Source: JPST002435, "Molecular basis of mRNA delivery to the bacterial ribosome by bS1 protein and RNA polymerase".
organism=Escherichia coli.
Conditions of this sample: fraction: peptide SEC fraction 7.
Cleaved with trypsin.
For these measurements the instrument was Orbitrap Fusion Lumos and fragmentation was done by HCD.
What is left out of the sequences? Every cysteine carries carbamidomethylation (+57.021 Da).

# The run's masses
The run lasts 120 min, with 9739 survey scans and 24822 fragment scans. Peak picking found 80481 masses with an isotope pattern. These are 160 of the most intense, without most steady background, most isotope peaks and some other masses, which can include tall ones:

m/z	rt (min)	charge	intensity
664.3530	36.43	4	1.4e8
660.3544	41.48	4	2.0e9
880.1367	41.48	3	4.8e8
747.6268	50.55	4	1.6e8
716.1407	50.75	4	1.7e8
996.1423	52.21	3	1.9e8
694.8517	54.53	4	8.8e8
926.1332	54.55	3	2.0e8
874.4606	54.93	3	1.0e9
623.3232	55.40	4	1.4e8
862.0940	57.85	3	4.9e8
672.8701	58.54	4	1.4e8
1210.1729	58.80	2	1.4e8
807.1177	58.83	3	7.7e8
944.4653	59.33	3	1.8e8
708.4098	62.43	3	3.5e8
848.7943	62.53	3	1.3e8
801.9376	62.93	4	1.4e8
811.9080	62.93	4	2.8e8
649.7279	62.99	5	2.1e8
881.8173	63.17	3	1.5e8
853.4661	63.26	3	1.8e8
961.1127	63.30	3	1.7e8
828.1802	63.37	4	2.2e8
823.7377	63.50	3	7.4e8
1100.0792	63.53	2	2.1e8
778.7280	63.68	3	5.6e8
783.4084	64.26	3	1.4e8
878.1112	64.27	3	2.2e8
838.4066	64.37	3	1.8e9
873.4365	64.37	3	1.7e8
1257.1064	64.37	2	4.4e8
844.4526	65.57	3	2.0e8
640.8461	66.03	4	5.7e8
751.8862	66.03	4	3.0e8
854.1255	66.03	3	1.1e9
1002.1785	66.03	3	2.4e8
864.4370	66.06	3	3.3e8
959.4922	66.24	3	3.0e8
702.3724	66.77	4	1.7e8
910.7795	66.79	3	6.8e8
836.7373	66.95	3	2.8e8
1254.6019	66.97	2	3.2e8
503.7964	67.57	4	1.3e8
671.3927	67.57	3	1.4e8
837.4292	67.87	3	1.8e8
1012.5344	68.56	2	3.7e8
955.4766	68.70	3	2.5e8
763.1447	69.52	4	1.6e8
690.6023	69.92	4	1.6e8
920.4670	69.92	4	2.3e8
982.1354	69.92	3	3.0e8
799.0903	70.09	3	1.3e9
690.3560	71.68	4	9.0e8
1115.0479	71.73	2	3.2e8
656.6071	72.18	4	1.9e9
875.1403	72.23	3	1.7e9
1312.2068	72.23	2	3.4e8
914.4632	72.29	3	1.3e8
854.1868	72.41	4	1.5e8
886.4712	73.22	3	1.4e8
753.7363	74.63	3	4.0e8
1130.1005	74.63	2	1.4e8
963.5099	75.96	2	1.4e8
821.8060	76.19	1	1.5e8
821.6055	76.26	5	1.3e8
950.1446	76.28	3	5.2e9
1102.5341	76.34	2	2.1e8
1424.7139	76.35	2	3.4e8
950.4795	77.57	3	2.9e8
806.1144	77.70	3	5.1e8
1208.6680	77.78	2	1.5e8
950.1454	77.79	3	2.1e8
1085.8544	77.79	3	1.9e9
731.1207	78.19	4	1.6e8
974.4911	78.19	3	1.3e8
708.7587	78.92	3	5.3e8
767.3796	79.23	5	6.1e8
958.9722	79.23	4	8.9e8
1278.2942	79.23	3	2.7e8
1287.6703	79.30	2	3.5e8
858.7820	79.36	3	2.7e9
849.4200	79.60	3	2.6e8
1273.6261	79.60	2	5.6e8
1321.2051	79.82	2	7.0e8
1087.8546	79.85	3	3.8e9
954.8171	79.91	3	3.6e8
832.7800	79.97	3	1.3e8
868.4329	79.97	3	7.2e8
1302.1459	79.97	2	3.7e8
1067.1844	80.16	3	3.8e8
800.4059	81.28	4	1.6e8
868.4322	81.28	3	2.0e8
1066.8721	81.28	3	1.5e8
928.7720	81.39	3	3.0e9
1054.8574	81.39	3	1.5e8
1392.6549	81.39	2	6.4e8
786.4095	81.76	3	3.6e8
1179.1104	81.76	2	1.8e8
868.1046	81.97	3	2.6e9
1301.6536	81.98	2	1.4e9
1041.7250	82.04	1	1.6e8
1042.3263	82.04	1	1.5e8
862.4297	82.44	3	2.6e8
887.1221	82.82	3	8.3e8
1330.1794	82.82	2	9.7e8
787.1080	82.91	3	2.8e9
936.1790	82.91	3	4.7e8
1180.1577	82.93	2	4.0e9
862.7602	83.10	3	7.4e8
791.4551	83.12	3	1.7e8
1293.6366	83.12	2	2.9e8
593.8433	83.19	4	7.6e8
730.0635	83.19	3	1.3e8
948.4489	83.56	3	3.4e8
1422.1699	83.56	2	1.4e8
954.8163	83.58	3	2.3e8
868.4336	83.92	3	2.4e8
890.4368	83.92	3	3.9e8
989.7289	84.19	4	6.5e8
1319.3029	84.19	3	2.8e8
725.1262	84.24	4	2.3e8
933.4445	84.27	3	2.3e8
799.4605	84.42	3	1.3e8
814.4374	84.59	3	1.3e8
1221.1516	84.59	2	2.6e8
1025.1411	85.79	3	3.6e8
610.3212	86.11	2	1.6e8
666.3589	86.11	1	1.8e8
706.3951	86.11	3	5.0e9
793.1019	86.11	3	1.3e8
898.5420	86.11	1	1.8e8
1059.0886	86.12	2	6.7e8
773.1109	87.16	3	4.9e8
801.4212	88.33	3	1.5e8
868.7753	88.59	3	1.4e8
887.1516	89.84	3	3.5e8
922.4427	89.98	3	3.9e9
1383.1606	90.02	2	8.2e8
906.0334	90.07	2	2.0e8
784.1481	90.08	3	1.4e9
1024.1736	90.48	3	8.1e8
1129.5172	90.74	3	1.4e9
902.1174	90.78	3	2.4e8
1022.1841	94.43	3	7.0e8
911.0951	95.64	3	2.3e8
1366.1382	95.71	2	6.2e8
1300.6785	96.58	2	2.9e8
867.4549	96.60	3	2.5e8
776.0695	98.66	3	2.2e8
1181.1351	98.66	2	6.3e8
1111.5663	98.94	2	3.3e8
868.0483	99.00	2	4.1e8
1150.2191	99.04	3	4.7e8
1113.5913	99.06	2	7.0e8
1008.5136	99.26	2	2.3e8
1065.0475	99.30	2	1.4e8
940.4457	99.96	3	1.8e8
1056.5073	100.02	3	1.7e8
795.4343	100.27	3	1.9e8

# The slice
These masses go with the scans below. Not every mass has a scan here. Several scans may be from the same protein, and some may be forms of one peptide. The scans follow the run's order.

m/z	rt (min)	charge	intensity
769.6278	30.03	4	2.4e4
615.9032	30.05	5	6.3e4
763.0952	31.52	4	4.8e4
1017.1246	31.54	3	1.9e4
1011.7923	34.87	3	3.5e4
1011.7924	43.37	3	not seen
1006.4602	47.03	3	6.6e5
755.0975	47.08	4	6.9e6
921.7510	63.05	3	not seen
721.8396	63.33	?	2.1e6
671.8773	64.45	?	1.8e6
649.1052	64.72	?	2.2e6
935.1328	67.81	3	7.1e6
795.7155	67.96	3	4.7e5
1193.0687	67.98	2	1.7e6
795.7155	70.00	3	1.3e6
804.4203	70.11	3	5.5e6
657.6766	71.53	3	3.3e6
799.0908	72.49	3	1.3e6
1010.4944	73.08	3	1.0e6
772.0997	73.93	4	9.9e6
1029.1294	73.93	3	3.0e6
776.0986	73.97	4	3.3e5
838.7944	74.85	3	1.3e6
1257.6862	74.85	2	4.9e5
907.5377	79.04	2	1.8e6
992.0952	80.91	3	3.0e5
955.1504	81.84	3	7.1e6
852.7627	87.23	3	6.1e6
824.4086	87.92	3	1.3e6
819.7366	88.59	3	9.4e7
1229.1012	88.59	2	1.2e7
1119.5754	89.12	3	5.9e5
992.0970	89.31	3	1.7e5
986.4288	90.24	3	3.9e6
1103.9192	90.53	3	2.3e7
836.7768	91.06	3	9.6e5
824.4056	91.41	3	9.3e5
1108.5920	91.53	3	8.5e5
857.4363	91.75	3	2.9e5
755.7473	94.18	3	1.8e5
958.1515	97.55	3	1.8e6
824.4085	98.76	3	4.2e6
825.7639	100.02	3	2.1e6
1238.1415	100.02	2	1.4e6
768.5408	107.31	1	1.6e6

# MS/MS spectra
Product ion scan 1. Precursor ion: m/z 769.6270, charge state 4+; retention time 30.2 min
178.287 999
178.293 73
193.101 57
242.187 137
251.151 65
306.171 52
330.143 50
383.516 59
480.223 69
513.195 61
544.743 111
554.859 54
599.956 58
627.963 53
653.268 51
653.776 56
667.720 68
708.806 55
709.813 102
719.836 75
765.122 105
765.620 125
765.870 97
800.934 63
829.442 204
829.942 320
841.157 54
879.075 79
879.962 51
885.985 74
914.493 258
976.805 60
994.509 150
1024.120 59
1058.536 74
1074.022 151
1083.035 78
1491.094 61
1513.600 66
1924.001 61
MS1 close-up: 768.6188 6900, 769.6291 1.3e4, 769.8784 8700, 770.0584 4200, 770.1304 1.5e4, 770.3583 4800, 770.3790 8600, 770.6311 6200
Peptide candidates:
1. LHVHDENNECGIGDVVEIRECRPLSK - 0.90
Identified fragments:
829.94,y14^2+ iso1
914.49,y16^2+
829.44,y14^2+
994.51,y17^2+
544.74,b9^2+
765.12,p-H2O^4+
709.81,b12^2+
885.99,y15^2+
480.22,b8^2+
251.15,b2
800.93,y13^2+
653.78,b11^2+ iso1
653.27,b11^2+

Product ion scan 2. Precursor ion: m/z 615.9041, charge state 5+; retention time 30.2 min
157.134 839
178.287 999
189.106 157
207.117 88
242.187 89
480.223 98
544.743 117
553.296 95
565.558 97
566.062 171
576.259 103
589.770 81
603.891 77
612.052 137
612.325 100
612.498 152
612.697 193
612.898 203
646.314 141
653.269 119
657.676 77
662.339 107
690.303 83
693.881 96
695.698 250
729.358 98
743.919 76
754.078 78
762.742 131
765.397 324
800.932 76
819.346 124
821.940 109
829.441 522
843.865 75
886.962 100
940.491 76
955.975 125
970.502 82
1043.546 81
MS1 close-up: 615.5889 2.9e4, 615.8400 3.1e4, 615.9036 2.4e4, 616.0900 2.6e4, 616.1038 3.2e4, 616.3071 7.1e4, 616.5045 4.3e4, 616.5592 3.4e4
The same neutral mass as scan 1, at another charge and at about the same time. Shared peaks include scan 1's b8^2+, b9^2+, b11^2+, y13^2+ and y14^2+.
Peptide candidates:
1. LHVHDENNECGIGDVVEIRECRPLSK - 0.60
Identified fragments:
829.44,y14^2+
612.90,p-NH3^5+ iso2
612.70,p-NH3^5+ iso1
612.50,p-NH3^5+
653.27,b11^2+
544.74,b9^2+
480.22,b8^2+
693.88,y11^2+
553.30,y14^3+
800.93,y13^2+

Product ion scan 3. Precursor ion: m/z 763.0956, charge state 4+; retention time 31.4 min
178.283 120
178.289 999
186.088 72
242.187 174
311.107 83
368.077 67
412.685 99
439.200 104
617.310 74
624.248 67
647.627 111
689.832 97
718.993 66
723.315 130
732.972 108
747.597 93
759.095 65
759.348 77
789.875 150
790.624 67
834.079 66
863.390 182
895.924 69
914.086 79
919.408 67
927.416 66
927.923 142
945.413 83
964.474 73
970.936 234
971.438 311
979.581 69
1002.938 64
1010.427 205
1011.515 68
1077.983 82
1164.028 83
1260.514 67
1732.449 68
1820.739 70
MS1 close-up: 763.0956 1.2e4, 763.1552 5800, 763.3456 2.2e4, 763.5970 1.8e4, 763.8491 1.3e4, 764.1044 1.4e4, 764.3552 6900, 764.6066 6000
Peptide candidates:
1. YM(+15.99)QGQVTADVSQM(+15.99)AEDQHLLAAHCDAK - 0.90
Identified fragments:
971.44,y17^2+ iso1
970.94,y17^2+
1010.43,b9
863.39,y15^2+
789.88,y14^2+
927.92,y16^2+ iso1
723.32,b6
647.63,y17^3+
689.83,y12^2+
311.11,b2
1164.03,y21^2+
1077.98,y19^2+
624.25,b5
718.99,y19^3+
927.42,y16^2+

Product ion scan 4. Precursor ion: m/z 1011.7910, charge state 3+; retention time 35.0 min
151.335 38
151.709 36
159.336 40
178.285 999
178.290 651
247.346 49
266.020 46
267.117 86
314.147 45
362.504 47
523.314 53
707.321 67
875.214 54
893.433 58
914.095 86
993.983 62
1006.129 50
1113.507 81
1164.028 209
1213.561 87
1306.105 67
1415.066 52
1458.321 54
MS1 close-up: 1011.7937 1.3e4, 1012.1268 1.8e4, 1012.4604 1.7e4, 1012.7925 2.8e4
Peptide candidates:
1. YMQGQVTADVSQM(+15.99)AEDQHLLAAHCDAK - 0.60
Identified fragments:
1164.03,y21^2+
1213.56,y22^2+
267.12,a2
1113.51,y20^2+
707.32,b6
1306.11,y24^2+
314.15,internal-QGQ

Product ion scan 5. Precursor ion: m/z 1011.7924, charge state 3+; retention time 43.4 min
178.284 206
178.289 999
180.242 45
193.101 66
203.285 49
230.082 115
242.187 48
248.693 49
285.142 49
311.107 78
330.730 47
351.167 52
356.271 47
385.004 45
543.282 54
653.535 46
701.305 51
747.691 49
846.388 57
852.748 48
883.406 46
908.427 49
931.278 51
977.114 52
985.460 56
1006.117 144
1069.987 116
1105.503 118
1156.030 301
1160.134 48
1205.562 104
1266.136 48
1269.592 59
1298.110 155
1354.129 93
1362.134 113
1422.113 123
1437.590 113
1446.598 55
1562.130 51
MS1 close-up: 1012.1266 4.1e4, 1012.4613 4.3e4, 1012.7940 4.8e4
Compared with scan 3, this peptide measures about 16.00 Da lighter. Shared peaks include that scan's b2. Moved by the same mass, divided by the ion's charge: that scan's y19^2+ to 1069.99, y21^2+ to 1156.03.
Peptide candidates:
1. YM(+15.99)QGQVTADVSQMAEDQHLLAAHCDAK - 0.90
Identified fragments:
1156.03,y21^2+
1298.11,y24^2+
1006.12,p-NH3^3+
1105.50,y20^2+
1069.99,y19^2+
1362.13,y25^2+
1205.56,y22^2+
311.11,b2
1269.59,y23^2+
846.39,y15-H2O^2+
701.31,y6
908.43,y25^3+

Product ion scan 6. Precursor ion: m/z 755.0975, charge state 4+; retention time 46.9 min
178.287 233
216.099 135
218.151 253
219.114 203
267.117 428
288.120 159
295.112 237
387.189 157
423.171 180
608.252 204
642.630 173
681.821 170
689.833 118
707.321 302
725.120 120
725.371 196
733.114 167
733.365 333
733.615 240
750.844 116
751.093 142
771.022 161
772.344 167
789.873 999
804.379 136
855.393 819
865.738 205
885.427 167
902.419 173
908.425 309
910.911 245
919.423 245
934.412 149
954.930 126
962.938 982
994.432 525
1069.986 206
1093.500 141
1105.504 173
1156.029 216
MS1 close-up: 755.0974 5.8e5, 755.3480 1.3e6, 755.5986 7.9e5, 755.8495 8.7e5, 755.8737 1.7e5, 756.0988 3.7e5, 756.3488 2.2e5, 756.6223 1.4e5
Against scan 5, the neutral mass is about 15.99 Da lighter. The peaks in common include scan 5's y19^2+, y20^2+, y21^2+ and y25^3+. Shifted by that mass: scan 5's b2 to 295.11.
Peptide candidates:
1. YMQGQVTADVSQMAEDQHLLAAHCDAK - 0.99
Identified fragments:
789.87,y14^2+
962.94,y17^2+
855.39,y15^2+
994.43,b9
267.12,a2
908.43,y25^3+
707.32,b6
218.15,y2
910.91,y16-NH3^2+
919.42,y16^2+
295.11,b2
1156.03,y21^2+
1069.99,y19^2+
865.74,y24^3+
608.25,b5
423.17,b3
1105.50,y20^2+
885.43,y8
772.34,y7
771.02,y21^3+
288.12,internal-TAD
387.19,internal-VTAD
751.09,p-NH3^4+ iso1
1093.50,b10
216.10,internal-SQ
689.83,y12^2+
750.84,p-NH3^4+

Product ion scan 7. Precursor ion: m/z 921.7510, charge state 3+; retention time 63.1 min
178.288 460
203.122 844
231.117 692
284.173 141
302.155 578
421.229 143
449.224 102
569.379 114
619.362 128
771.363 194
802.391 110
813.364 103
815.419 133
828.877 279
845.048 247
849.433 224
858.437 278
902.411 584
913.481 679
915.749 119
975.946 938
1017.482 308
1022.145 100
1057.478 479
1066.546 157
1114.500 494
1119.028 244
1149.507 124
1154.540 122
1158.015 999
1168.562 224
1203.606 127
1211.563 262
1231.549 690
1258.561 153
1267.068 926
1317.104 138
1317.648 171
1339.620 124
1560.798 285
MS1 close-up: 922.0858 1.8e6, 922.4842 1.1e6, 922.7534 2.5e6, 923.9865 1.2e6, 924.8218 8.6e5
Peptide candidates:
1. MVAFSNYFFDTTQGHSQIN(-17.03)GCTVR - 0.65
Identified fragments:
1158.02,y20^2+
975.95,y17^2+
1267.07,y22^2+
203.12,a2
231.12,b2
1231.55,y21^2+
902.41,y16^2+
302.16,b3
1114.50,y19^2+
1057.48,y18^2+
1017.48,y9
828.88,y15^2+
1211.56,y11
845.05,y22^3+
771.36,y14^2+
1258.56,y22-NH3^2+
421.23,a4
1339.62,y12
1149.51,y20-NH3^2+
1154.54,y10
915.75,p-H2O^3+
802.39,y7
813.36,b7
449.22,b4

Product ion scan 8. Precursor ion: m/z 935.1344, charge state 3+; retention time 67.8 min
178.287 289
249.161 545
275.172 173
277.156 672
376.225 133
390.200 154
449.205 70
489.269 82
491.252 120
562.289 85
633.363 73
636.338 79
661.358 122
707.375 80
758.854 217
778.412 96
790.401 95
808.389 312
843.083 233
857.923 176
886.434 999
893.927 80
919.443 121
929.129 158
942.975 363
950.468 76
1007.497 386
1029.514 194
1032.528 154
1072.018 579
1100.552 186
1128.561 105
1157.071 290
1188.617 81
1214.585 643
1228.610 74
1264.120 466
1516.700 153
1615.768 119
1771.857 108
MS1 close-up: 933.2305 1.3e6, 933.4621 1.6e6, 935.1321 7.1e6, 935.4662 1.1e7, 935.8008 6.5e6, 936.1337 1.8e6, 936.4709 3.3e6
Peptide candidates:
1. YLVDGLEEIGVVCQQAGGHAAFVDAGK - 0.99
Identified fragments:
886.43,y18^2+
277.16,b2
1214.59,y24^2+
1072.02,y21^2+
249.16,a2
1264.12,y25^2+
1007.50,y20^2+
942.98,y19^2+
808.39,y16^2+
1157.07,y23^2+
843.08,y25^3+
758.85,y15^2+
1029.51,y11
1100.55,y12
857.92,y17^2+
275.17,y3
929.13,p-H2O^3+
390.20,y4
1032.53,b9
1516.70,y15
376.23,b3
661.36,b6
919.44,b8
491.25,b4
1615.77,y16
1771.86,y18
1128.56,y22^2+
778.41,y8
790.40,b7
489.27,y5
1188.62,b11
707.38,y7
636.34,y6
1228.61,y13
633.36,a6

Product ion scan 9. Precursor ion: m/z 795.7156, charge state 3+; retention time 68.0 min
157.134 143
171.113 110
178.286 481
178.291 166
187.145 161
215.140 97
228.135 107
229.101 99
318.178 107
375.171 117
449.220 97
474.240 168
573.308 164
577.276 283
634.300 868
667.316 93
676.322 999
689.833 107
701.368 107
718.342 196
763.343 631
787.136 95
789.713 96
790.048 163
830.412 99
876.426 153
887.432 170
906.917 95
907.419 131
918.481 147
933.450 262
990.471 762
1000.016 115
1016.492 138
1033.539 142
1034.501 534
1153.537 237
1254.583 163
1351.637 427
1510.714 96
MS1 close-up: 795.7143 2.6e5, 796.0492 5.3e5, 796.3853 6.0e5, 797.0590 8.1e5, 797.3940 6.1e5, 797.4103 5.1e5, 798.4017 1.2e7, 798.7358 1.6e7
Peptide candidates:
1. TLCVVQEGFPTYGGLEGGAME(+14.02)R - 0.85
Identified fragments:
676.32,y13^2+
634.30,y6
990.47,y10
763.34,y7
1034.50,b9
1351.64,y13
577.28,y5
933.45,y9
1153.54,y11
887.43,b8
474.24,b4
573.31,b5
1254.58,y12
790.05,p-H2O^3+ iso1
187.15,a2
876.43,y8
1016.49,b9-H2O
907.42,y17^2+ iso1
375.17,b3
171.11,internal-GL
318.18,y2
701.37,b6
228.14,internal-VQ
830.41,b7
449.22,y3
215.14,b2
789.71,p-H2O^3+
906.92,y17^2+
667.32,y13-H2O^2+

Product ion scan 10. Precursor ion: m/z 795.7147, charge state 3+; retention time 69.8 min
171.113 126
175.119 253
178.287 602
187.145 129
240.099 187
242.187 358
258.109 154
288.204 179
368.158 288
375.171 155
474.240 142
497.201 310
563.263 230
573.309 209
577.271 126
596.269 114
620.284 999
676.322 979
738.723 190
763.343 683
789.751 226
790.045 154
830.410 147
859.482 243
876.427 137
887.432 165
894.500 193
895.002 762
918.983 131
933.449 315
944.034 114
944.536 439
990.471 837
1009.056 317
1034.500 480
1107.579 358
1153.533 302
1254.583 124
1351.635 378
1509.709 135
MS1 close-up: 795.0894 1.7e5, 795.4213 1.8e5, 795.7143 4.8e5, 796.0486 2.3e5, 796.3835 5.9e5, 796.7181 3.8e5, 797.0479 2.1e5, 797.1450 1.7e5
The same precursor as scan 9, but 2 min later. A modification may sit on another residue here, which would move the fragments between the two sites. The peaks in common include that scan's y7, y8, y9, y10, y11, y12, y13 and y13^2+.
Peptide candidates:
1. TLCVVQEGFPTYGGLE(+14.02)GGAMER - 0.90
Identified fragments:
620.28,y6
676.32,y13^2+
990.47,y10
763.34,y7
1034.50,b9
1351.64,y13
933.45,y9
1153.53,y11
175.12,y1
563.26,y5
573.31,b5
240.10,internal-QE-H2O
887.43,b8
375.17,b3
790.05,p-NH3^3+
258.11,internal-QE
830.41,b7
474.24,b4
876.43,y8
1509.71,b14
187.15,a2
171.11,internal-GL
577.27,y11^2+
1254.58,y12

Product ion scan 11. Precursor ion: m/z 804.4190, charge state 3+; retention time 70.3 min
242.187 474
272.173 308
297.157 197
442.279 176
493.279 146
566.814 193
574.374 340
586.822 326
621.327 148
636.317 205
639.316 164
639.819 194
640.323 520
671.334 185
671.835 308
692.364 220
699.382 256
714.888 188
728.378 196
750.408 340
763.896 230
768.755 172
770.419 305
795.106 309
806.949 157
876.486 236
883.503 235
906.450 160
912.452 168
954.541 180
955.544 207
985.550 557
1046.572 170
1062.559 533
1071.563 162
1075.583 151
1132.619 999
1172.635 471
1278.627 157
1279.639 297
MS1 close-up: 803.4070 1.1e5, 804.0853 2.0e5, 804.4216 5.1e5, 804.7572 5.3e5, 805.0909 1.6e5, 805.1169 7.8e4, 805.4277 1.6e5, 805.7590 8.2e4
Peptide candidates: unassigned

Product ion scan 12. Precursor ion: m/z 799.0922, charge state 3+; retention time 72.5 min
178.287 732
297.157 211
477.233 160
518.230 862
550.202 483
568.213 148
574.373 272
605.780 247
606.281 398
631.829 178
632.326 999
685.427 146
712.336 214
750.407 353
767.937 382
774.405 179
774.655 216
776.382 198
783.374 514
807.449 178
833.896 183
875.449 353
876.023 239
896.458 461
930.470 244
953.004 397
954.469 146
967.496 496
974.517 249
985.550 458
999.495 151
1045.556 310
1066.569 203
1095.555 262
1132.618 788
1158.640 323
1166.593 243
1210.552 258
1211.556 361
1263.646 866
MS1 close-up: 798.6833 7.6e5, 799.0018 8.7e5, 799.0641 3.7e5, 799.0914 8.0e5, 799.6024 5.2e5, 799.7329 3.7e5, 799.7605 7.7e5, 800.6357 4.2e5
Peptide candidates:
1. LLPHIPADQFPAQALACELYK - 0.90
Identified fragments:
632.33,y11^2+
1263.65,y11
1132.62,b10
783.37,y6
967.50,y8
896.46,y7
985.55,b9
750.41,b14^2+
574.37,b5
1095.56,y9
1166.59,y10
712.34,y5
297.16,internal-PAQ

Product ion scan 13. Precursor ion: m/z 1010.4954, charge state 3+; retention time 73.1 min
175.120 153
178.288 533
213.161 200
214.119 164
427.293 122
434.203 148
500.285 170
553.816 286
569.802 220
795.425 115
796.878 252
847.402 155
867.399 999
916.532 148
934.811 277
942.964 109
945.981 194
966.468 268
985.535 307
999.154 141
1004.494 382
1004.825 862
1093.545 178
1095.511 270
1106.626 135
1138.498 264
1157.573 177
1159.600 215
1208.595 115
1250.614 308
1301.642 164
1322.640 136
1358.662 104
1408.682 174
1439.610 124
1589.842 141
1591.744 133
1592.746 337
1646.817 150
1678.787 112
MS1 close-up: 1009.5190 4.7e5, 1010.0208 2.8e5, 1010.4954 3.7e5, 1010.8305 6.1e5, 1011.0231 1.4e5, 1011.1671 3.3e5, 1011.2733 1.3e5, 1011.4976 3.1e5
Peptide candidates:
1. VNTNTWQTSLSLQSFNLEVPVDDHER - 0.90
Identified fragments:
867.40,y7
1004.83,p-NH3^3+
1004.49,p-H2O^3+
1250.61,y21^2+
1095.51,y9
966.47,y8
1093.55,y19^2+
1157.57,y20^2+
1408.68,y24^2+
214.12,b2
175.12,y1
434.20,y7^2+
1322.64,y11
1208.60,y10
942.96,y16^2+

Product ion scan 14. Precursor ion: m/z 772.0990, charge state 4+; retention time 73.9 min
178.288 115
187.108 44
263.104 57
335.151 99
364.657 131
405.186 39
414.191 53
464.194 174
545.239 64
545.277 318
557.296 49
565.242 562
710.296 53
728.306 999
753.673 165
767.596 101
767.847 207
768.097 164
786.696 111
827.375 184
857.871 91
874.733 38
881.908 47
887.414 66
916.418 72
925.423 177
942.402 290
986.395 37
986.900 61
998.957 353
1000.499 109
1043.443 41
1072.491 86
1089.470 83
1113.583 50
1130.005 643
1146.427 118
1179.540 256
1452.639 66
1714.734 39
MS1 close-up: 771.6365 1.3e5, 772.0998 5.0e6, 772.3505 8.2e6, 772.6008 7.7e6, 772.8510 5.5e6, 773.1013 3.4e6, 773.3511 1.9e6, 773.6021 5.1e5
Peptide candidates:
1. KDAMVPMGGLLCMKDDSFFDVYTECR - 0.99
Identified fragments:
728.31,y5
1130.01,b20^2+
565.24,y4
998.96,b18^2+
545.28,b5
942.40,y7
1179.54,b21^2+
767.85,p-NH3^4+
827.38,y6
925.42,b17^2+
464.19,y3
753.67,b20^3+
768.10,p-NH3^4+ iso1
364.66,y5^2+
786.70,b21^3+
1000.50,b10
767.60,p-H2O^4+
335.15,y2
1072.49,b19^2+
1089.47,y8
916.42,b17-H2O^2+
887.41,b9
545.24,y8^2+
986.90,y15^2+
263.10,internal-FD
710.30,y5-H2O
414.19,y6^2+
1113.58,b11
557.30,b11^2+
881.91,b16^2+
1043.44,y16^2+
405.19,y6-H2O^2+
874.73,b23^3+

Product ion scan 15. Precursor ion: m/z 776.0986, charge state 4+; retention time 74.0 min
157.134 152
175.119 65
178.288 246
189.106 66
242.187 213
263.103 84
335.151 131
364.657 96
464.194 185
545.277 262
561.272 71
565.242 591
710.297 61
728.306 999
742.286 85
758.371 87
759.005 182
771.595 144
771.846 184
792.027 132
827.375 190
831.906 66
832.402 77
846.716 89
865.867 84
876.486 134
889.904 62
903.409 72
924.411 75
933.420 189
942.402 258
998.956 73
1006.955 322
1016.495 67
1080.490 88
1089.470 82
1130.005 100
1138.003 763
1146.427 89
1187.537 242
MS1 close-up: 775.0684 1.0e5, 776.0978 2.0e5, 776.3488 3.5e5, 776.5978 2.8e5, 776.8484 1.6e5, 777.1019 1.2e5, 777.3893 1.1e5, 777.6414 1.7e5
Relative to scan 14, this peptide measures about 16.00 Da heavier. The peaks in common include scan 14's y2, y3, y4, y5, y5^2+, y6, y7 and y8. Moved by the same mass, divided by the ion's charge: that scan's b9 to 903.41, b10 to 1016.50, b16^2+ to 889.90, b17^2+ to 933.42, b18^2+ to 1006.96.
Peptide candidates:
1. KDAMVPM(+15.99)GGLLCMKDDSFFDVYTECR - 0.65
2. KDAM(+15.99)VPMGGLLCMKDDSFFDVYTECR - 0.35
The site of the modification is ambiguous.
Identified fragments (first sequence):
728.31,y5
1138.00,b20^2+
565.24,y4
1006.96,b18^2+
545.28,b5
942.40,y7
1187.54,b21^2+
827.38,y6
933.42,b17^2+
464.19,y3
771.85,p-NH3^4+
759.01,b20^3+
771.60,p-H2O^4+
792.03,b21^3+
335.15,y2
364.66,y5^2+
1080.49,b19^2+
263.10,internal-FD
1089.47,y8
924.41,b17-H2O^2+
903.41,b9
1016.50,b10
175.12,y1
889.90,b16^2+
710.30,y5-H2O

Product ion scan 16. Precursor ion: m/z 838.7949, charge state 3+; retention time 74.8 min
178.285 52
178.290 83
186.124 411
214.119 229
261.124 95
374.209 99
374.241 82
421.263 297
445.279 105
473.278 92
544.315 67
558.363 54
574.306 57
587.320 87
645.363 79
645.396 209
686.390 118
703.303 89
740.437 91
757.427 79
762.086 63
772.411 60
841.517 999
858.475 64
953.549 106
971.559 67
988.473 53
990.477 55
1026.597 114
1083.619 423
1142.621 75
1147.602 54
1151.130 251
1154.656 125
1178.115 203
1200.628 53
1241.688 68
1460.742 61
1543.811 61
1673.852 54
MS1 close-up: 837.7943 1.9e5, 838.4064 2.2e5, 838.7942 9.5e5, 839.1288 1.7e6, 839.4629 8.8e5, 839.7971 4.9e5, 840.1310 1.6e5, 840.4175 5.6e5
Peptide candidates:
1. NVPYIVATITSNSAGGQPVSLANLK - 0.99
Identified fragments:
841.52,y8
1083.62,y11
186.12,a2
421.26,y8^2+
1151.13,y23^2+
214.12,b2
645.40,y6
1154.66,y12
686.39,b6
1026.60,y10
953.55,b9-H2O
445.28,y4
374.21,internal-PYI
261.12,internal-PY
473.28,internal-VPYI
587.32,b5
374.24,y3
757.43,b7
645.36,internal-PYIVAT
1142.62,b11-NH3
1241.69,y13
544.32,internal-PYIVA
971.56,b9
858.48,b8
1543.81,y16
772.41,y16^2+
1673.85,b17
558.36,y5

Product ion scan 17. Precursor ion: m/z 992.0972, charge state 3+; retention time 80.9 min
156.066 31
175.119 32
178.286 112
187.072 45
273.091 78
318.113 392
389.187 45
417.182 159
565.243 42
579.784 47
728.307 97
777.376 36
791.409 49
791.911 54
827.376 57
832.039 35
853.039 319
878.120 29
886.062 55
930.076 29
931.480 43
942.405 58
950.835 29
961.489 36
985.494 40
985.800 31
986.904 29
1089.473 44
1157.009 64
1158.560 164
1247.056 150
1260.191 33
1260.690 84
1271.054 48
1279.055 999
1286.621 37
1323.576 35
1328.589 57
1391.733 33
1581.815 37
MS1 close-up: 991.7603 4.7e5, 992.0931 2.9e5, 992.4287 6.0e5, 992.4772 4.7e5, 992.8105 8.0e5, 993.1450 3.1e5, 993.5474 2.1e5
Peptide candidates:
1. DAMVPM(+15.99)GGLLCMKDDSFFDVYTECR via the M+1 peak - 0.95
Identified fragments:
1279.06,y21^2+
318.11,b3
417.18,b4
1247.06,y21-CH4SO^2+
728.31,y5
1157.01,y19^2+
942.41,y7
1328.59,y22^2+
827.38,y6
886.06,y22^3+
187.07,b2
389.19,a4
1089.47,y8
565.24,y4
1323.58,y10
175.12,y1
986.90,y15^2+

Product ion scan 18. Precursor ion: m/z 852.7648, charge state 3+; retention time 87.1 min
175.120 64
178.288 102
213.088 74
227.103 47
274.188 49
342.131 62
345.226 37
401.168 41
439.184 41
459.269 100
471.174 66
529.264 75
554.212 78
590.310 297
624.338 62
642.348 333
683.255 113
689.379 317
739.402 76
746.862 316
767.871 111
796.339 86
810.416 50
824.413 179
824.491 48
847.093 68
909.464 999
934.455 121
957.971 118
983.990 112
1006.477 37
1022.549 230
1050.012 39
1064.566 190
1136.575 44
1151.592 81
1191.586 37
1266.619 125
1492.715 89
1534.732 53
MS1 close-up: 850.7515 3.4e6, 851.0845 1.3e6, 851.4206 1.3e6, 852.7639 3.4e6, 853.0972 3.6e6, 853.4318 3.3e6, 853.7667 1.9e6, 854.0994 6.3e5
Peptide candidates:
1. ADVDKLPIPDPEDELGYVMNAVR - 0.99
Identified fragments:
909.46,y8
642.35,b6
689.38,y6
746.86,y13^2+
590.31,y5
1022.55,y9
1064.57,b10
824.41,b15^2+
1266.62,y11
934.46,b17^2+
957.97,y17^2+
683.26,internal-PDPEDE
983.99,b18^2+
767.87,b14^2+
459.27,y4
1492.72,y13
1151.59,y10
554.21,internal-PDPED
739.40,b7
529.26,b5
213.09,internal-PD
847.09,p-NH3^3+
471.17,internal-PEDE
175.12,y1
342.13,internal-DPE
624.34,b6-H2O
1534.73,b14
274.19,y2
227.10,internal-PE
401.17,b4
439.18,internal-PDPE
345.23,y3
1191.59,b22^2+

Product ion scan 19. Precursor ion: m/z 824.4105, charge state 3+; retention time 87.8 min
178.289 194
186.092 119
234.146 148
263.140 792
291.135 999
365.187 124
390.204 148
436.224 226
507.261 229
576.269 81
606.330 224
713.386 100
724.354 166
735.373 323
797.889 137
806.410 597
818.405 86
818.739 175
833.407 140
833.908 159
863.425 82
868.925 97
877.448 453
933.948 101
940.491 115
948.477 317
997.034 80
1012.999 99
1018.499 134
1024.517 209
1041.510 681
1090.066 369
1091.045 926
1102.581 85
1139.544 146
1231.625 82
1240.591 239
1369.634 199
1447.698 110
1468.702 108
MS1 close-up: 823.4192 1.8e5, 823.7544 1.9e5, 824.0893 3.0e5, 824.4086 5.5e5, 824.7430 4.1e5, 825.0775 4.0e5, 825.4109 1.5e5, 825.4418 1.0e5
Peptide candidates:
1. FE(+14.02)VGEGIEKVETDFAAEVAAMSK - 0.90
Identified fragments:
291.14,b2
1091.05,y21^2+
263.14,a2
1041.51,y20^2+
806.41,y8
877.45,y9
735.37,y7
948.48,y18^2+
1240.59,y12
507.26,y5
436.22,y4
606.33,y6
1024.52,y10
1369.63,y13
818.74,p-NH3^3+
724.35,b13^2+
833.91,b15^2+ iso1
390.20,b3
234.15,y2
1139.54,y11
833.41,b15^2+
797.89,b14^2+
1018.50,b19^2+
365.19,y3
1447.70,b13
1468.70,y14
1013.00,y19^2+
868.93,b16^2+
818.41,p-H2O^3+
1102.58,b10
863.43,y16^2+
1231.63,b11
576.27,b5

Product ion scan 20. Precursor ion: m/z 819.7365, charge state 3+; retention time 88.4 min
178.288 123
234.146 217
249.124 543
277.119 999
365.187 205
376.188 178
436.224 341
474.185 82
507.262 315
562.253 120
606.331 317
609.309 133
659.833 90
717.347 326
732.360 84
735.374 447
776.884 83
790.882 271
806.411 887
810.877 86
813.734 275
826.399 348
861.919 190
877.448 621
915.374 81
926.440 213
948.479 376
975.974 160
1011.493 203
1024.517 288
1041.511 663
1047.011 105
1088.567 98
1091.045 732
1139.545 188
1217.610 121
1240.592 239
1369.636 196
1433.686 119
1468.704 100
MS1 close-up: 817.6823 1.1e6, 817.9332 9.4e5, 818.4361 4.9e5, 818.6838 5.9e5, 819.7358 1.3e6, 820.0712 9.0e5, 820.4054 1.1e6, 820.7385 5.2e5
Compared with scan 19, this peptide measures about 14.02 Da lighter. Shared peaks include that scan's y10, y11, y12, y13, y14, y18^2+, y20^2+ and y21^2+. Shifted by that mass: that scan's b2 to 277.12, b3 to 376.19, b5 to 562.25, b10 to 1088.57, b11 to 1217.61.
Peptide candidates:
1. FEVGEGIEKVETDFAAEVAAMSK - 0.99
Identified fragments:
277.12,b2
806.41,y8
1091.05,y21^2+
1041.51,y20^2+
877.45,y9
249.12,a2
735.37,y7
948.48,y18^2+
826.40,b15^2+
436.22,y4
717.35,b13^2+
606.33,y6
507.26,y5
1024.52,y10
813.73,p-H2O^3+
790.88,b14^2+
1240.59,y12
234.15,y2
926.44,b17^2+
365.19,y3
1011.49,b19^2+
1369.64,y13
861.92,b16^2+
1139.55,y11
376.19,b3
975.97,b18^2+
609.31,b11^2+
1217.61,b11
562.25,b5
1433.69,b13
1047.01,b20^2+
1468.70,y14
1088.57,b10
659.83,b12^2+
732.36,b7

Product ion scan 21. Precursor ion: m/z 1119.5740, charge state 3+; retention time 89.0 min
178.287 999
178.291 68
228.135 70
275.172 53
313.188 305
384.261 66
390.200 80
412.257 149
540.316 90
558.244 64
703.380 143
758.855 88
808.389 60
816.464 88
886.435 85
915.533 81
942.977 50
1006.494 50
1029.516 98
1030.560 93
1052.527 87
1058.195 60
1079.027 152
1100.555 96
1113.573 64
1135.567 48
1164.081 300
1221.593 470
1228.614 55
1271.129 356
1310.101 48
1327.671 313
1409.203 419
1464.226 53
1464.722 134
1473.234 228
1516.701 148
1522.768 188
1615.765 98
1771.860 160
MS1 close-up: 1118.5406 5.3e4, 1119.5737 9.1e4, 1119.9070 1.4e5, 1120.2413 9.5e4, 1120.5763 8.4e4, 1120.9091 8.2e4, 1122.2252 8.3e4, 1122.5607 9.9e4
Peptide candidates:
1. IAQVQYLVDGLE(+14.02)EIGVVCQQAGGHAAFVDAGK - 0.45
2. IAQVQYLVDGLEE(+14.02)IGVVCQQAGGHAAFVDAGK - 0.45
The site of the modification is ambiguous.
Identified fragments (first sequence):
1221.59,y24^2+
1409.20,y27^2+
1271.13,y25^2+
1327.67,y26^2+
313.19,b3
1164.08,y23^2+
1473.23,y28^2+
1522.77,y29^2+
1771.86,y18
1079.03,y21^2+
412.26,b4
1516.70,y15
703.38,b6
1464.72,y28-NH3^2+
1615.77,y16
1029.52,y11
1100.56,y12
1030.56,b9
540.32,b5
758.86,y15^2+
816.46,b7
886.44,y18^2+
915.53,b8
390.20,y4
228.14,internal-QV
384.26,a4
1113.57,p-H2O^3+
808.39,y16^2+
1058.20,y30^3+
1228.61,y13
275.17,y3
1464.23,y28-H2O^2+
942.98,y19^2+
1135.57,y22^2+

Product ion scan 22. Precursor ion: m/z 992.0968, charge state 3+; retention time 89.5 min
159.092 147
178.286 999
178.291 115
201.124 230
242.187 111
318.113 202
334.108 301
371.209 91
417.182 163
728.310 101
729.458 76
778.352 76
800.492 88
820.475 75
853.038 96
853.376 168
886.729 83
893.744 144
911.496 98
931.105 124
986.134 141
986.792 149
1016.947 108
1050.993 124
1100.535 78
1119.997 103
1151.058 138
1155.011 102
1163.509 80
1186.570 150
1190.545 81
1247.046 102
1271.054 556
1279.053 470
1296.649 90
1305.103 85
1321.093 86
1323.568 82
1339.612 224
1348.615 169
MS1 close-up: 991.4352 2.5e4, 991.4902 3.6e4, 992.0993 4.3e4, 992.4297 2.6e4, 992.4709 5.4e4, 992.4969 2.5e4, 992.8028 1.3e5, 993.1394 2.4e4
Peptide candidates:
1. DAMVPMGGLLCM(+15.99)KDDSFFDVYTECR via the M+1 peak - 0.35
2. DAMVPM(+15.99)GGLLCMKDDSFFDVYTECR via the M+1 peak - 0.20
The site of the modification is ambiguous.
Identified fragments (first sequence):
1279.05,y21^2+
318.11,b3
417.18,b4
1247.05,y21-CH4SO^2+
728.31,y5
1323.57,y10

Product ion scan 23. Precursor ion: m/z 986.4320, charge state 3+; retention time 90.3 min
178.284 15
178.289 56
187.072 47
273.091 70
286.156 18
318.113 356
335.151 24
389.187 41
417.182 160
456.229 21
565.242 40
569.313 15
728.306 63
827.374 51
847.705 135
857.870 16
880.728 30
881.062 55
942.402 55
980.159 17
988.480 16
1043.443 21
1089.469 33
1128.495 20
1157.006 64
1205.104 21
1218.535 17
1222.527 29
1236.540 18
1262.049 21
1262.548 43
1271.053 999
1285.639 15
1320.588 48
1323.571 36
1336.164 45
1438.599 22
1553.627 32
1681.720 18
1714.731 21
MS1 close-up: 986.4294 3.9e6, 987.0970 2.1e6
Against scan 14, this peptide measures about 128.09 Da lighter. The peaks in common include that scan's y2, y4, y5, y6, y7, y8 and y16^2+. Moved by the same mass: that scan's b5 to 417.18 (b4 here).
Peptide candidates:
1. DAMVPMGGLLCMKDDSFFDVYTECR - 0.99
Identified fragments:
1271.05,y21^2+
318.11,b3
417.18,b4
1157.01,y19^2+
728.31,y5
881.06,y22^3+ iso1
942.40,y7
827.37,y6
1320.59,y22^2+
187.07,b2
1262.55,y21-NH3^2+
389.19,a4
565.24,y4
1323.57,y10
1089.47,y8
1553.63,y12
880.73,y22^3+
1222.53,y20^2+
335.15,y2
1438.60,y11
456.23,internal-PMGGL
1043.44,y16^2+
1262.05,y21-H2O^2+
1128.50,y18^2+
1681.72,y13
1236.54,y9
1218.54,y9-H2O
569.31,internal-PMGGLL

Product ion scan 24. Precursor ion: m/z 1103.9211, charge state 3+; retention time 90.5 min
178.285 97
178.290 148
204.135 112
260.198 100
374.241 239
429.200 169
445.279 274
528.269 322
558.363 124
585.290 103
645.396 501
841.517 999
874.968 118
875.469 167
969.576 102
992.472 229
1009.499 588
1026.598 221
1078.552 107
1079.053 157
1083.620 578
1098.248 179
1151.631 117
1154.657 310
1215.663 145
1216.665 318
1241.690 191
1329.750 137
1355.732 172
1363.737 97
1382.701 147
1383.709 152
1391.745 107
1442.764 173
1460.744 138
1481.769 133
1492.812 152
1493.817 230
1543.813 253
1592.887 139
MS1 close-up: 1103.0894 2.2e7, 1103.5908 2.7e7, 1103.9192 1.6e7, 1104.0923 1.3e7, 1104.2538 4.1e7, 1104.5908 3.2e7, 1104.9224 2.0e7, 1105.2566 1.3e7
Compared with scan 16, the neutral mass is about 795.38 Da heavier. Recurring here: that scan's y5, y6, y8, y10, y11, y12, y13 and y16. Moved by the same mass: that scan's b2 to 1009.50 (b10 here), b5 to 1382.70 (b13 here), b6 to 1481.77 (b14 here).
Peptide candidates:
1. GIEEVGPNNVPYIVATITSNSAGGQPVSLANLK - 0.99
Identified fragments:
841.52,y8
1009.50,b10
1083.62,y11
645.40,y6
528.27,b5
1154.66,y12
445.28,y4
1543.81,y16
374.24,y3
992.47,b10-NH3
1026.60,y10
1241.69,y13
1098.25,p-NH3^3+
1442.76,y15
1355.73,y14
429.20,b4
1383.71,b13 iso1
1382.70,b13
1481.77,b14
558.36,y5
1391.75,y28^2+
585.29,b6
969.58,y9
260.20,y2

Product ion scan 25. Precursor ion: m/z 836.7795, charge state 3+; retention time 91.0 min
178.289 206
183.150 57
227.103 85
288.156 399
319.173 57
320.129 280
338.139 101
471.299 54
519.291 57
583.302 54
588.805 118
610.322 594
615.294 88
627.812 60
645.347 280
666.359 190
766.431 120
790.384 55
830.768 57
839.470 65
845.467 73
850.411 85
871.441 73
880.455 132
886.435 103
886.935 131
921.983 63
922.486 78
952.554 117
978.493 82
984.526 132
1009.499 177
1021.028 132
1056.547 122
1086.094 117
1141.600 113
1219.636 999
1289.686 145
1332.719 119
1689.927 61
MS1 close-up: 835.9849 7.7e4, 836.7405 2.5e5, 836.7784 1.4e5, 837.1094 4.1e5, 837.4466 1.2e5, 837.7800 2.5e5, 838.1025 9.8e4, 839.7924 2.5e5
Peptide candidates: no peptide assigned

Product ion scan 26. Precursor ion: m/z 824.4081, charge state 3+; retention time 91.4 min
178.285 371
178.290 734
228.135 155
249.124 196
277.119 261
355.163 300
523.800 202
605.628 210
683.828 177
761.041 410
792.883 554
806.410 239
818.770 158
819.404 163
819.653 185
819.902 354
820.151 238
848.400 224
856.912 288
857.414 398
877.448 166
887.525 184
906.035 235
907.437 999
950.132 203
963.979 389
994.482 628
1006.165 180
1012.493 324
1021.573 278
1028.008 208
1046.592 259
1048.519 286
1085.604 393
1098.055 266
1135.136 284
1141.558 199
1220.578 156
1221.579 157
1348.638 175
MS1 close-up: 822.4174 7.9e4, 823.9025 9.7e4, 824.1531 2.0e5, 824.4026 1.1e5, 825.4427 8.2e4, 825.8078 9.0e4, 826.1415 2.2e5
Peptide candidates:
1. FEVGEGIE(+14.02)KVETDFAAEVAAMSK - 0.10
2. FEVGE(+14.02)GIEKVETDFAAEVAAMSK - 0.10
3. FEVGEGIEKVE(+14.02)TDFAAEVAAMSK - 0.10
The site of the modification is ambiguous.
Identified fragments (first sequence):
857.41,b8-H2O
1048.52,y20^2+
1098.06,y21^2+
277.12,b2
806.41,y8
249.12,a2
877.45,y9

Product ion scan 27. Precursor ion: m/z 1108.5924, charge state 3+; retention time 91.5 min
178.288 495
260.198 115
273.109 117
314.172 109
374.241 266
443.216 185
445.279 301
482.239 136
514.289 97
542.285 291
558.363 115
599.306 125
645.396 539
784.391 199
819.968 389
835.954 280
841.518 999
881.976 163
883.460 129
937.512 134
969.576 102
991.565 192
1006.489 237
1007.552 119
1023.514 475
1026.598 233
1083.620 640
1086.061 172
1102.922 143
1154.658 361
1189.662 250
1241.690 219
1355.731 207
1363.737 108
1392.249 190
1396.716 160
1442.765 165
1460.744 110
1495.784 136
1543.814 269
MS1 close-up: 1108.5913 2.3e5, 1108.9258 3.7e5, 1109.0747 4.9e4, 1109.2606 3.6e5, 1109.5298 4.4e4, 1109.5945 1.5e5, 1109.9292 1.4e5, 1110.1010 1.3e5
Compared with scan 24, this peptide measures about 14.01 Da heavier. Shared peaks include scan 24's y9, y10, y11, y12, y13, y14, y15 and y16. Shifted by that mass: scan 24's b4 to 443.22, b5 to 542.29, b6 to 599.31, b10 to 1023.51, b13 to 1396.72.
Peptide candidates:
1. GIE(+14.02)EVGPNNVPYIVATITSNSAGGQPVSLANLK - 0.80
Identified fragments:
841.52,y8
1083.62,y11
645.40,y6
1023.51,b10
1154.66,y12
445.28,y4
542.29,b5
1543.81,y16
374.24,y3
1006.49,b10-NH3
1026.60,y10
1241.69,y13
1355.73,y14
443.22,b4
1442.77,y15
1396.72,b13
1102.92,p-NH3^3+
1495.78,b14
599.31,b6
273.11,internal-E(+14.02)E
558.36,y5
260.20,y2
314.17,b3
969.58,y9
514.29,a5

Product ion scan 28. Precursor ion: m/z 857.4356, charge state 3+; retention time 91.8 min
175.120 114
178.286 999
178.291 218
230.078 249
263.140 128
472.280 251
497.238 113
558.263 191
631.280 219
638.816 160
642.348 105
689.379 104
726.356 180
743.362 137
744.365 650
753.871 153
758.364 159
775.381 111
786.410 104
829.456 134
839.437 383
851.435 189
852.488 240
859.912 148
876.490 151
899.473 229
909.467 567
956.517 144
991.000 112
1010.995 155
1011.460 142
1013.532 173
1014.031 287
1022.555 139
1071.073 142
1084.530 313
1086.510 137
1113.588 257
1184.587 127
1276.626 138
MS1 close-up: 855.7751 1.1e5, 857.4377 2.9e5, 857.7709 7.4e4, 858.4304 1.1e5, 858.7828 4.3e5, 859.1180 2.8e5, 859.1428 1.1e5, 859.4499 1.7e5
Peptide candidates:
1. ADVDKLPIPDPE(+14.02)DELGYVMNAVR - 0.15
2. ADVDKLPIPDPEDE(+14.02)LGYVMNAVR - 0.15
3. ADVDKLPIPDPED(+14.02)ELGYVMNAVR - 0.05
The site of the modification is ambiguous.
Identified fragments (first sequence):
909.47,y8
852.49,b8
851.44,p-H2O^3+
753.87,y13^2+
859.91,y15^2+
1022.56,y9
175.12,y1
991.00,b18^2+
642.35,b6
689.38,y6

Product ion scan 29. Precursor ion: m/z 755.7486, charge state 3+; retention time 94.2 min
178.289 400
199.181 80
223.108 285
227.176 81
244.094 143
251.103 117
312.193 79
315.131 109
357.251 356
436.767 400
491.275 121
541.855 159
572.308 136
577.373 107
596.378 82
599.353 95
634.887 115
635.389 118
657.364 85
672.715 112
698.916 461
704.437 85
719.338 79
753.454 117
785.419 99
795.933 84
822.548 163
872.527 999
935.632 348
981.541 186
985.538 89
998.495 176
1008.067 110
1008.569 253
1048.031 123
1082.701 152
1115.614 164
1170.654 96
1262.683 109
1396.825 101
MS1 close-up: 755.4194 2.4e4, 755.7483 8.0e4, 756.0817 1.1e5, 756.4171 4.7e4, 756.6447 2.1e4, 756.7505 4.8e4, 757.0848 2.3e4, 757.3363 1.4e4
Peptide candidates:
1. SYPITIASGLFNEPASFLPLK - 0.90
Identified fragments:
872.53,y8
436.77,y8^2+
357.25,y3
223.11,a2
1008.57,y19^2+ iso1
1115.61,y10
244.09,internal-NE
251.10,b2
1008.07,y19^2+
1262.68,y11
985.54,b10-H2O
657.36,b6-H2O
704.44,y6
795.93,y15^2+
312.19,internal-PIT
Likely also present: LGLGVGVIASMAVDPVADPDLVR/3 at m/z 755.42, with b7 596.38, y5 599.35, y7 785.42, y9 981.54

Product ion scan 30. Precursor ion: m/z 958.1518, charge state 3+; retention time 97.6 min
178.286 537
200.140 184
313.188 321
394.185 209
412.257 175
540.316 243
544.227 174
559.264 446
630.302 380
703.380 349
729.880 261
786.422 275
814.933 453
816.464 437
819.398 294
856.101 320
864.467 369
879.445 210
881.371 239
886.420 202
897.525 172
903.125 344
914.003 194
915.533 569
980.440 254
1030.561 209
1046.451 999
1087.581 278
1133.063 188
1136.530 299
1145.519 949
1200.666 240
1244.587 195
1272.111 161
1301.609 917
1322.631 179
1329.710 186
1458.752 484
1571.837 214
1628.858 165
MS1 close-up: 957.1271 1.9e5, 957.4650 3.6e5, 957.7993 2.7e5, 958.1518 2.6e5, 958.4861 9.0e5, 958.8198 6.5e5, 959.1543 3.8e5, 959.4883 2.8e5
Peptide candidates:
1. IAQVQYLVDGLEEIGVVCQQAGGHAAF - 0.99
Identified fragments:
1046.45,y10
1145.52,y11
1301.61,y13
915.53,b8
1458.75,b13
559.26,y6
816.46,b7
630.30,y7
703.38,b6
313.19,b3
1087.58,b10
540.32,b5
1200.67,b11
1571.84,b14
1030.56,b9
886.42,y9
1244.59,y12
1329.71,b12
412.26,b4
897.53,b8-H2O
1628.86,b15
1272.11,y24-NH3^2+

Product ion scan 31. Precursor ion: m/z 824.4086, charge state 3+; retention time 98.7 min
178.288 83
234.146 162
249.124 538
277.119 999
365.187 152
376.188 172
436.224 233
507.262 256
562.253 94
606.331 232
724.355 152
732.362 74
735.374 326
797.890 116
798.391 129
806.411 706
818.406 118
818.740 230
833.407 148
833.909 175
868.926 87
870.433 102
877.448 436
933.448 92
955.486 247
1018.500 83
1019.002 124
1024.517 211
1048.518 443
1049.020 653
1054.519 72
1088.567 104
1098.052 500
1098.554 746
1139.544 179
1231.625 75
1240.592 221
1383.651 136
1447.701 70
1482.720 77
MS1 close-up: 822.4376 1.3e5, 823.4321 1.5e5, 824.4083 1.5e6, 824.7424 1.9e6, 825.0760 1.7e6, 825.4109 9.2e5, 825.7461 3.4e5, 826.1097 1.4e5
Same precursor as scan 19, but 11 min later. A modification may sit on another residue here, which would move the fragments between the two sites. The peaks in common include that scan's y5, y6, y7, y8, y9, y10, y11 and y12.
Peptide candidates:
1. FEVGEGIEKVE(+14.02)TDFAAEVAAMSK - 0.90
Identified fragments:
277.12,b2
1098.55,y21^2+ iso1
806.41,y8
1049.02,y20^2+ iso1
249.12,a2
1098.05,y21^2+
1048.52,y20^2+
877.45,y9
735.37,y7
507.26,y5
955.49,y18^2+
436.22,y4
606.33,y6
818.74,p-NH3^3+
1240.59,y12
1024.52,y10
1139.54,y11
833.91,b15^2+ iso1
376.19,b3
234.15,y2
365.19,y3
724.36,b13^2+
833.41,b15^2+
1383.65,y13
798.39,b14^2+ iso1
1019.00,b19^2+ iso1
818.41,p-H2O^3+
797.89,b14^2+
1088.57,b10
870.43,y16^2+
562.25,b5
933.45,b17^2+
868.93,b16^2+
1018.50,b19^2+
1482.72,y14
1231.63,b11
732.36,b7
1447.70,b13

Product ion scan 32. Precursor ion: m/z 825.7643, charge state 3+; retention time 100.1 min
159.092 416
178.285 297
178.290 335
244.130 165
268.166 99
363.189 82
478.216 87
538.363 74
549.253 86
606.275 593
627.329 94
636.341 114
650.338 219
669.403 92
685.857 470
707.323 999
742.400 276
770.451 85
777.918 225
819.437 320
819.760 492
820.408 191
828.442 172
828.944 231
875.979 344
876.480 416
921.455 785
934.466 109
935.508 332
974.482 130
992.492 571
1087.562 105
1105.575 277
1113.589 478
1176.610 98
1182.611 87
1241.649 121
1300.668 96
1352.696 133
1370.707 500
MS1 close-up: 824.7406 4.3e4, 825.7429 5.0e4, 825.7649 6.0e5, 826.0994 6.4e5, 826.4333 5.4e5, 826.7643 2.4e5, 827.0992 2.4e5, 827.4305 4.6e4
Peptide candidates:
1. LPLTLMTLDDWALATITGADSEK - 0.98
Identified fragments:
707.32,y7
921.46,y9
606.28,y6
992.49,y10
1370.71,b12
819.76,p-H2O^3+
1113.59,b10
159.09,Imm-W
1105.58,y11
820.41,y8
1352.70,b12-H2O
974.48,y10-H2O
1087.56,y11-H2O
1176.61,y12
669.40,b6
478.22,y4
549.25,y5
770.45,b7
363.19,y3
538.36,b5

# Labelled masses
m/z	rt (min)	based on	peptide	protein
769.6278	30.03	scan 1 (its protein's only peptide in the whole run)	LHVHDENNECGIGDVVEIRECRPLSK	rpsQ (rests on one peptide)
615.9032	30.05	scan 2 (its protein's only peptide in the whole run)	LHVHDENNECGIGDVVEIRECRPLSK (uncertain)	rpsQ, if the peptide is right (rests on one peptide)
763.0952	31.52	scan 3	YM(+15.99)QGQVTADVSQM(+15.99)AEDQHLLAAHCDAK	ygfZ
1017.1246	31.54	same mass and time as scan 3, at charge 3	YM(+15.99)QGQVTADVSQM(+15.99)AEDQHLLAAHCDAK	ygfZ
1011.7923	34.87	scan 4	YMQGQVTADVSQM(+15.99)AEDQHLLAAHCDAK (uncertain)	ygfZ, if the peptide is right
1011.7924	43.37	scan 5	YM(+15.99)QGQVTADVSQMAEDQHLLAAHCDAK	ygfZ
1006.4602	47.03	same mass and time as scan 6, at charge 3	YMQGQVTADVSQMAEDQHLLAAHCDAK	ygfZ
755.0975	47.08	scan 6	YMQGQVTADVSQMAEDQHLLAAHCDAK	ygfZ
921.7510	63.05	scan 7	MVAFSNYFFDTTQGHSQIN(-17.03)GCTVR (uncertain)	tnaA, if the peptide is right
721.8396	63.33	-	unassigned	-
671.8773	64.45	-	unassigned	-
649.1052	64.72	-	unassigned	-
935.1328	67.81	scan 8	YLVDGLEEIGVVCQQAGGHAAFVDAGK	tnaA
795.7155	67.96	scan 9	TLCVVQEGFPTYGGLEGGAME(+14.02)R	tnaA
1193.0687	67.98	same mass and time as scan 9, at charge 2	TLCVVQEGFPTYGGLEGGAME(+14.02)R	tnaA
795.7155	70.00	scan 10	TLCVVQEGFPTYGGLE(+14.02)GGAMER	tnaA
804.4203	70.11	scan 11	unassigned	-
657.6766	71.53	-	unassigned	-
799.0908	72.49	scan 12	LLPHIPADQFPAQALACELYK	tnaA
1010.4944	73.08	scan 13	VNTNTWQTSLSLQSFNLEVPVDDHER	pta
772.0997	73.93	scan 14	KDAMVPMGGLLCMKDDSFFDVYTECR	tnaA
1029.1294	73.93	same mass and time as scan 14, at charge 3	KDAMVPMGGLLCMKDDSFFDVYTECR	tnaA
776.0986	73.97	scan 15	KDAMVPM(+15.99)GGLLCMKDDSFFDVYTECR (site uncertain)	tnaA
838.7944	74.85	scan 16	NVPYIVATITSNSAGGQPVSLANLK	tnaA
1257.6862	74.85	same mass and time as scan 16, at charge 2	NVPYIVATITSNSAGGQPVSLANLK	tnaA
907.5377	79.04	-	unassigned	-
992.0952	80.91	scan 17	DAMVPM(+15.99)GGLLCMKDDSFFDVYTECR via the M+1 peak	tnaA
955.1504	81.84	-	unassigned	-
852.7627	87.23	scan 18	ADVDKLPIPDPEDELGYVMNAVR	hemE
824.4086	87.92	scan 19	FE(+14.02)VGEGIEKVETDFAAEVAAMSK	tsf
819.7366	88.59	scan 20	FEVGEGIEKVETDFAAEVAAMSK	tsf
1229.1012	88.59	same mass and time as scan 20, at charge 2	FEVGEGIEKVETDFAAEVAAMSK	tsf
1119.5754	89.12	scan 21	IAQVQYLVDGLE(+14.02)EIGVVCQQAGGHAAFVDAGK (site uncertain)	tnaA
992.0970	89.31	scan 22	DAMVPMGGLLCM(+15.99)KDDSFFDVYTECR via the M+1 peak (only a guess)	tnaA, if the peptide is right
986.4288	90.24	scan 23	DAMVPMGGLLCMKDDSFFDVYTECR	tnaA
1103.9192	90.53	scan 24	GIEEVGPNNVPYIVATITSNSAGGQPVSLANLK	tnaA
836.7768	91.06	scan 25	unassigned	-
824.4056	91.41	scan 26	FEVGEGIE(+14.02)KVETDFAAEVAAMSK (only a guess)	tsf, if the peptide is right
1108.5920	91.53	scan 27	GIE(+14.02)EVGPNNVPYIVATITSNSAGGQPVSLANLK (uncertain)	tnaA, if the peptide is right
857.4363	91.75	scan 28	ADVDKLPIPDPE(+14.02)DELGYVMNAVR (only a guess)	hemE, if the peptide is right
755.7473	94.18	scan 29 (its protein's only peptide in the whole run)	SYPITIASGLFNEPASFLPLK	aroB (rests on one peptide)
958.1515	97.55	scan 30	IAQVQYLVDGLEEIGVVCQQAGGHAAF	tnaA
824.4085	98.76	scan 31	FEVGEGIEKVE(+14.02)TDFAAEVAAMSK	tsf
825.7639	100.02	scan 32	LPLTLMTLDDWALATITGADSEK	ygfZ
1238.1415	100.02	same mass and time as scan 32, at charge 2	LPLTLMTLDDWALATITGADSEK	ygfZ
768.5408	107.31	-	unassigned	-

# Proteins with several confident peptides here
- Scans 3, 5, 6 and 32: 2 peptides of tRNA-modifying protein YgfZ (ygfZ, P0ADE8). These scans cover residues 17-66 of its 326 residues. Scan 4 may belong here too.
- Scans 8, 9, 10, 12, 14, 15, 16, 17, 21, 23, 24 and 30: 9 peptides of Tryptophanase (tnaA, Q8XB34). These scans cover residues 179-211, 270-317 and 335-387 of its 471 residues. Scans 7, 22 and 27 may belong here too.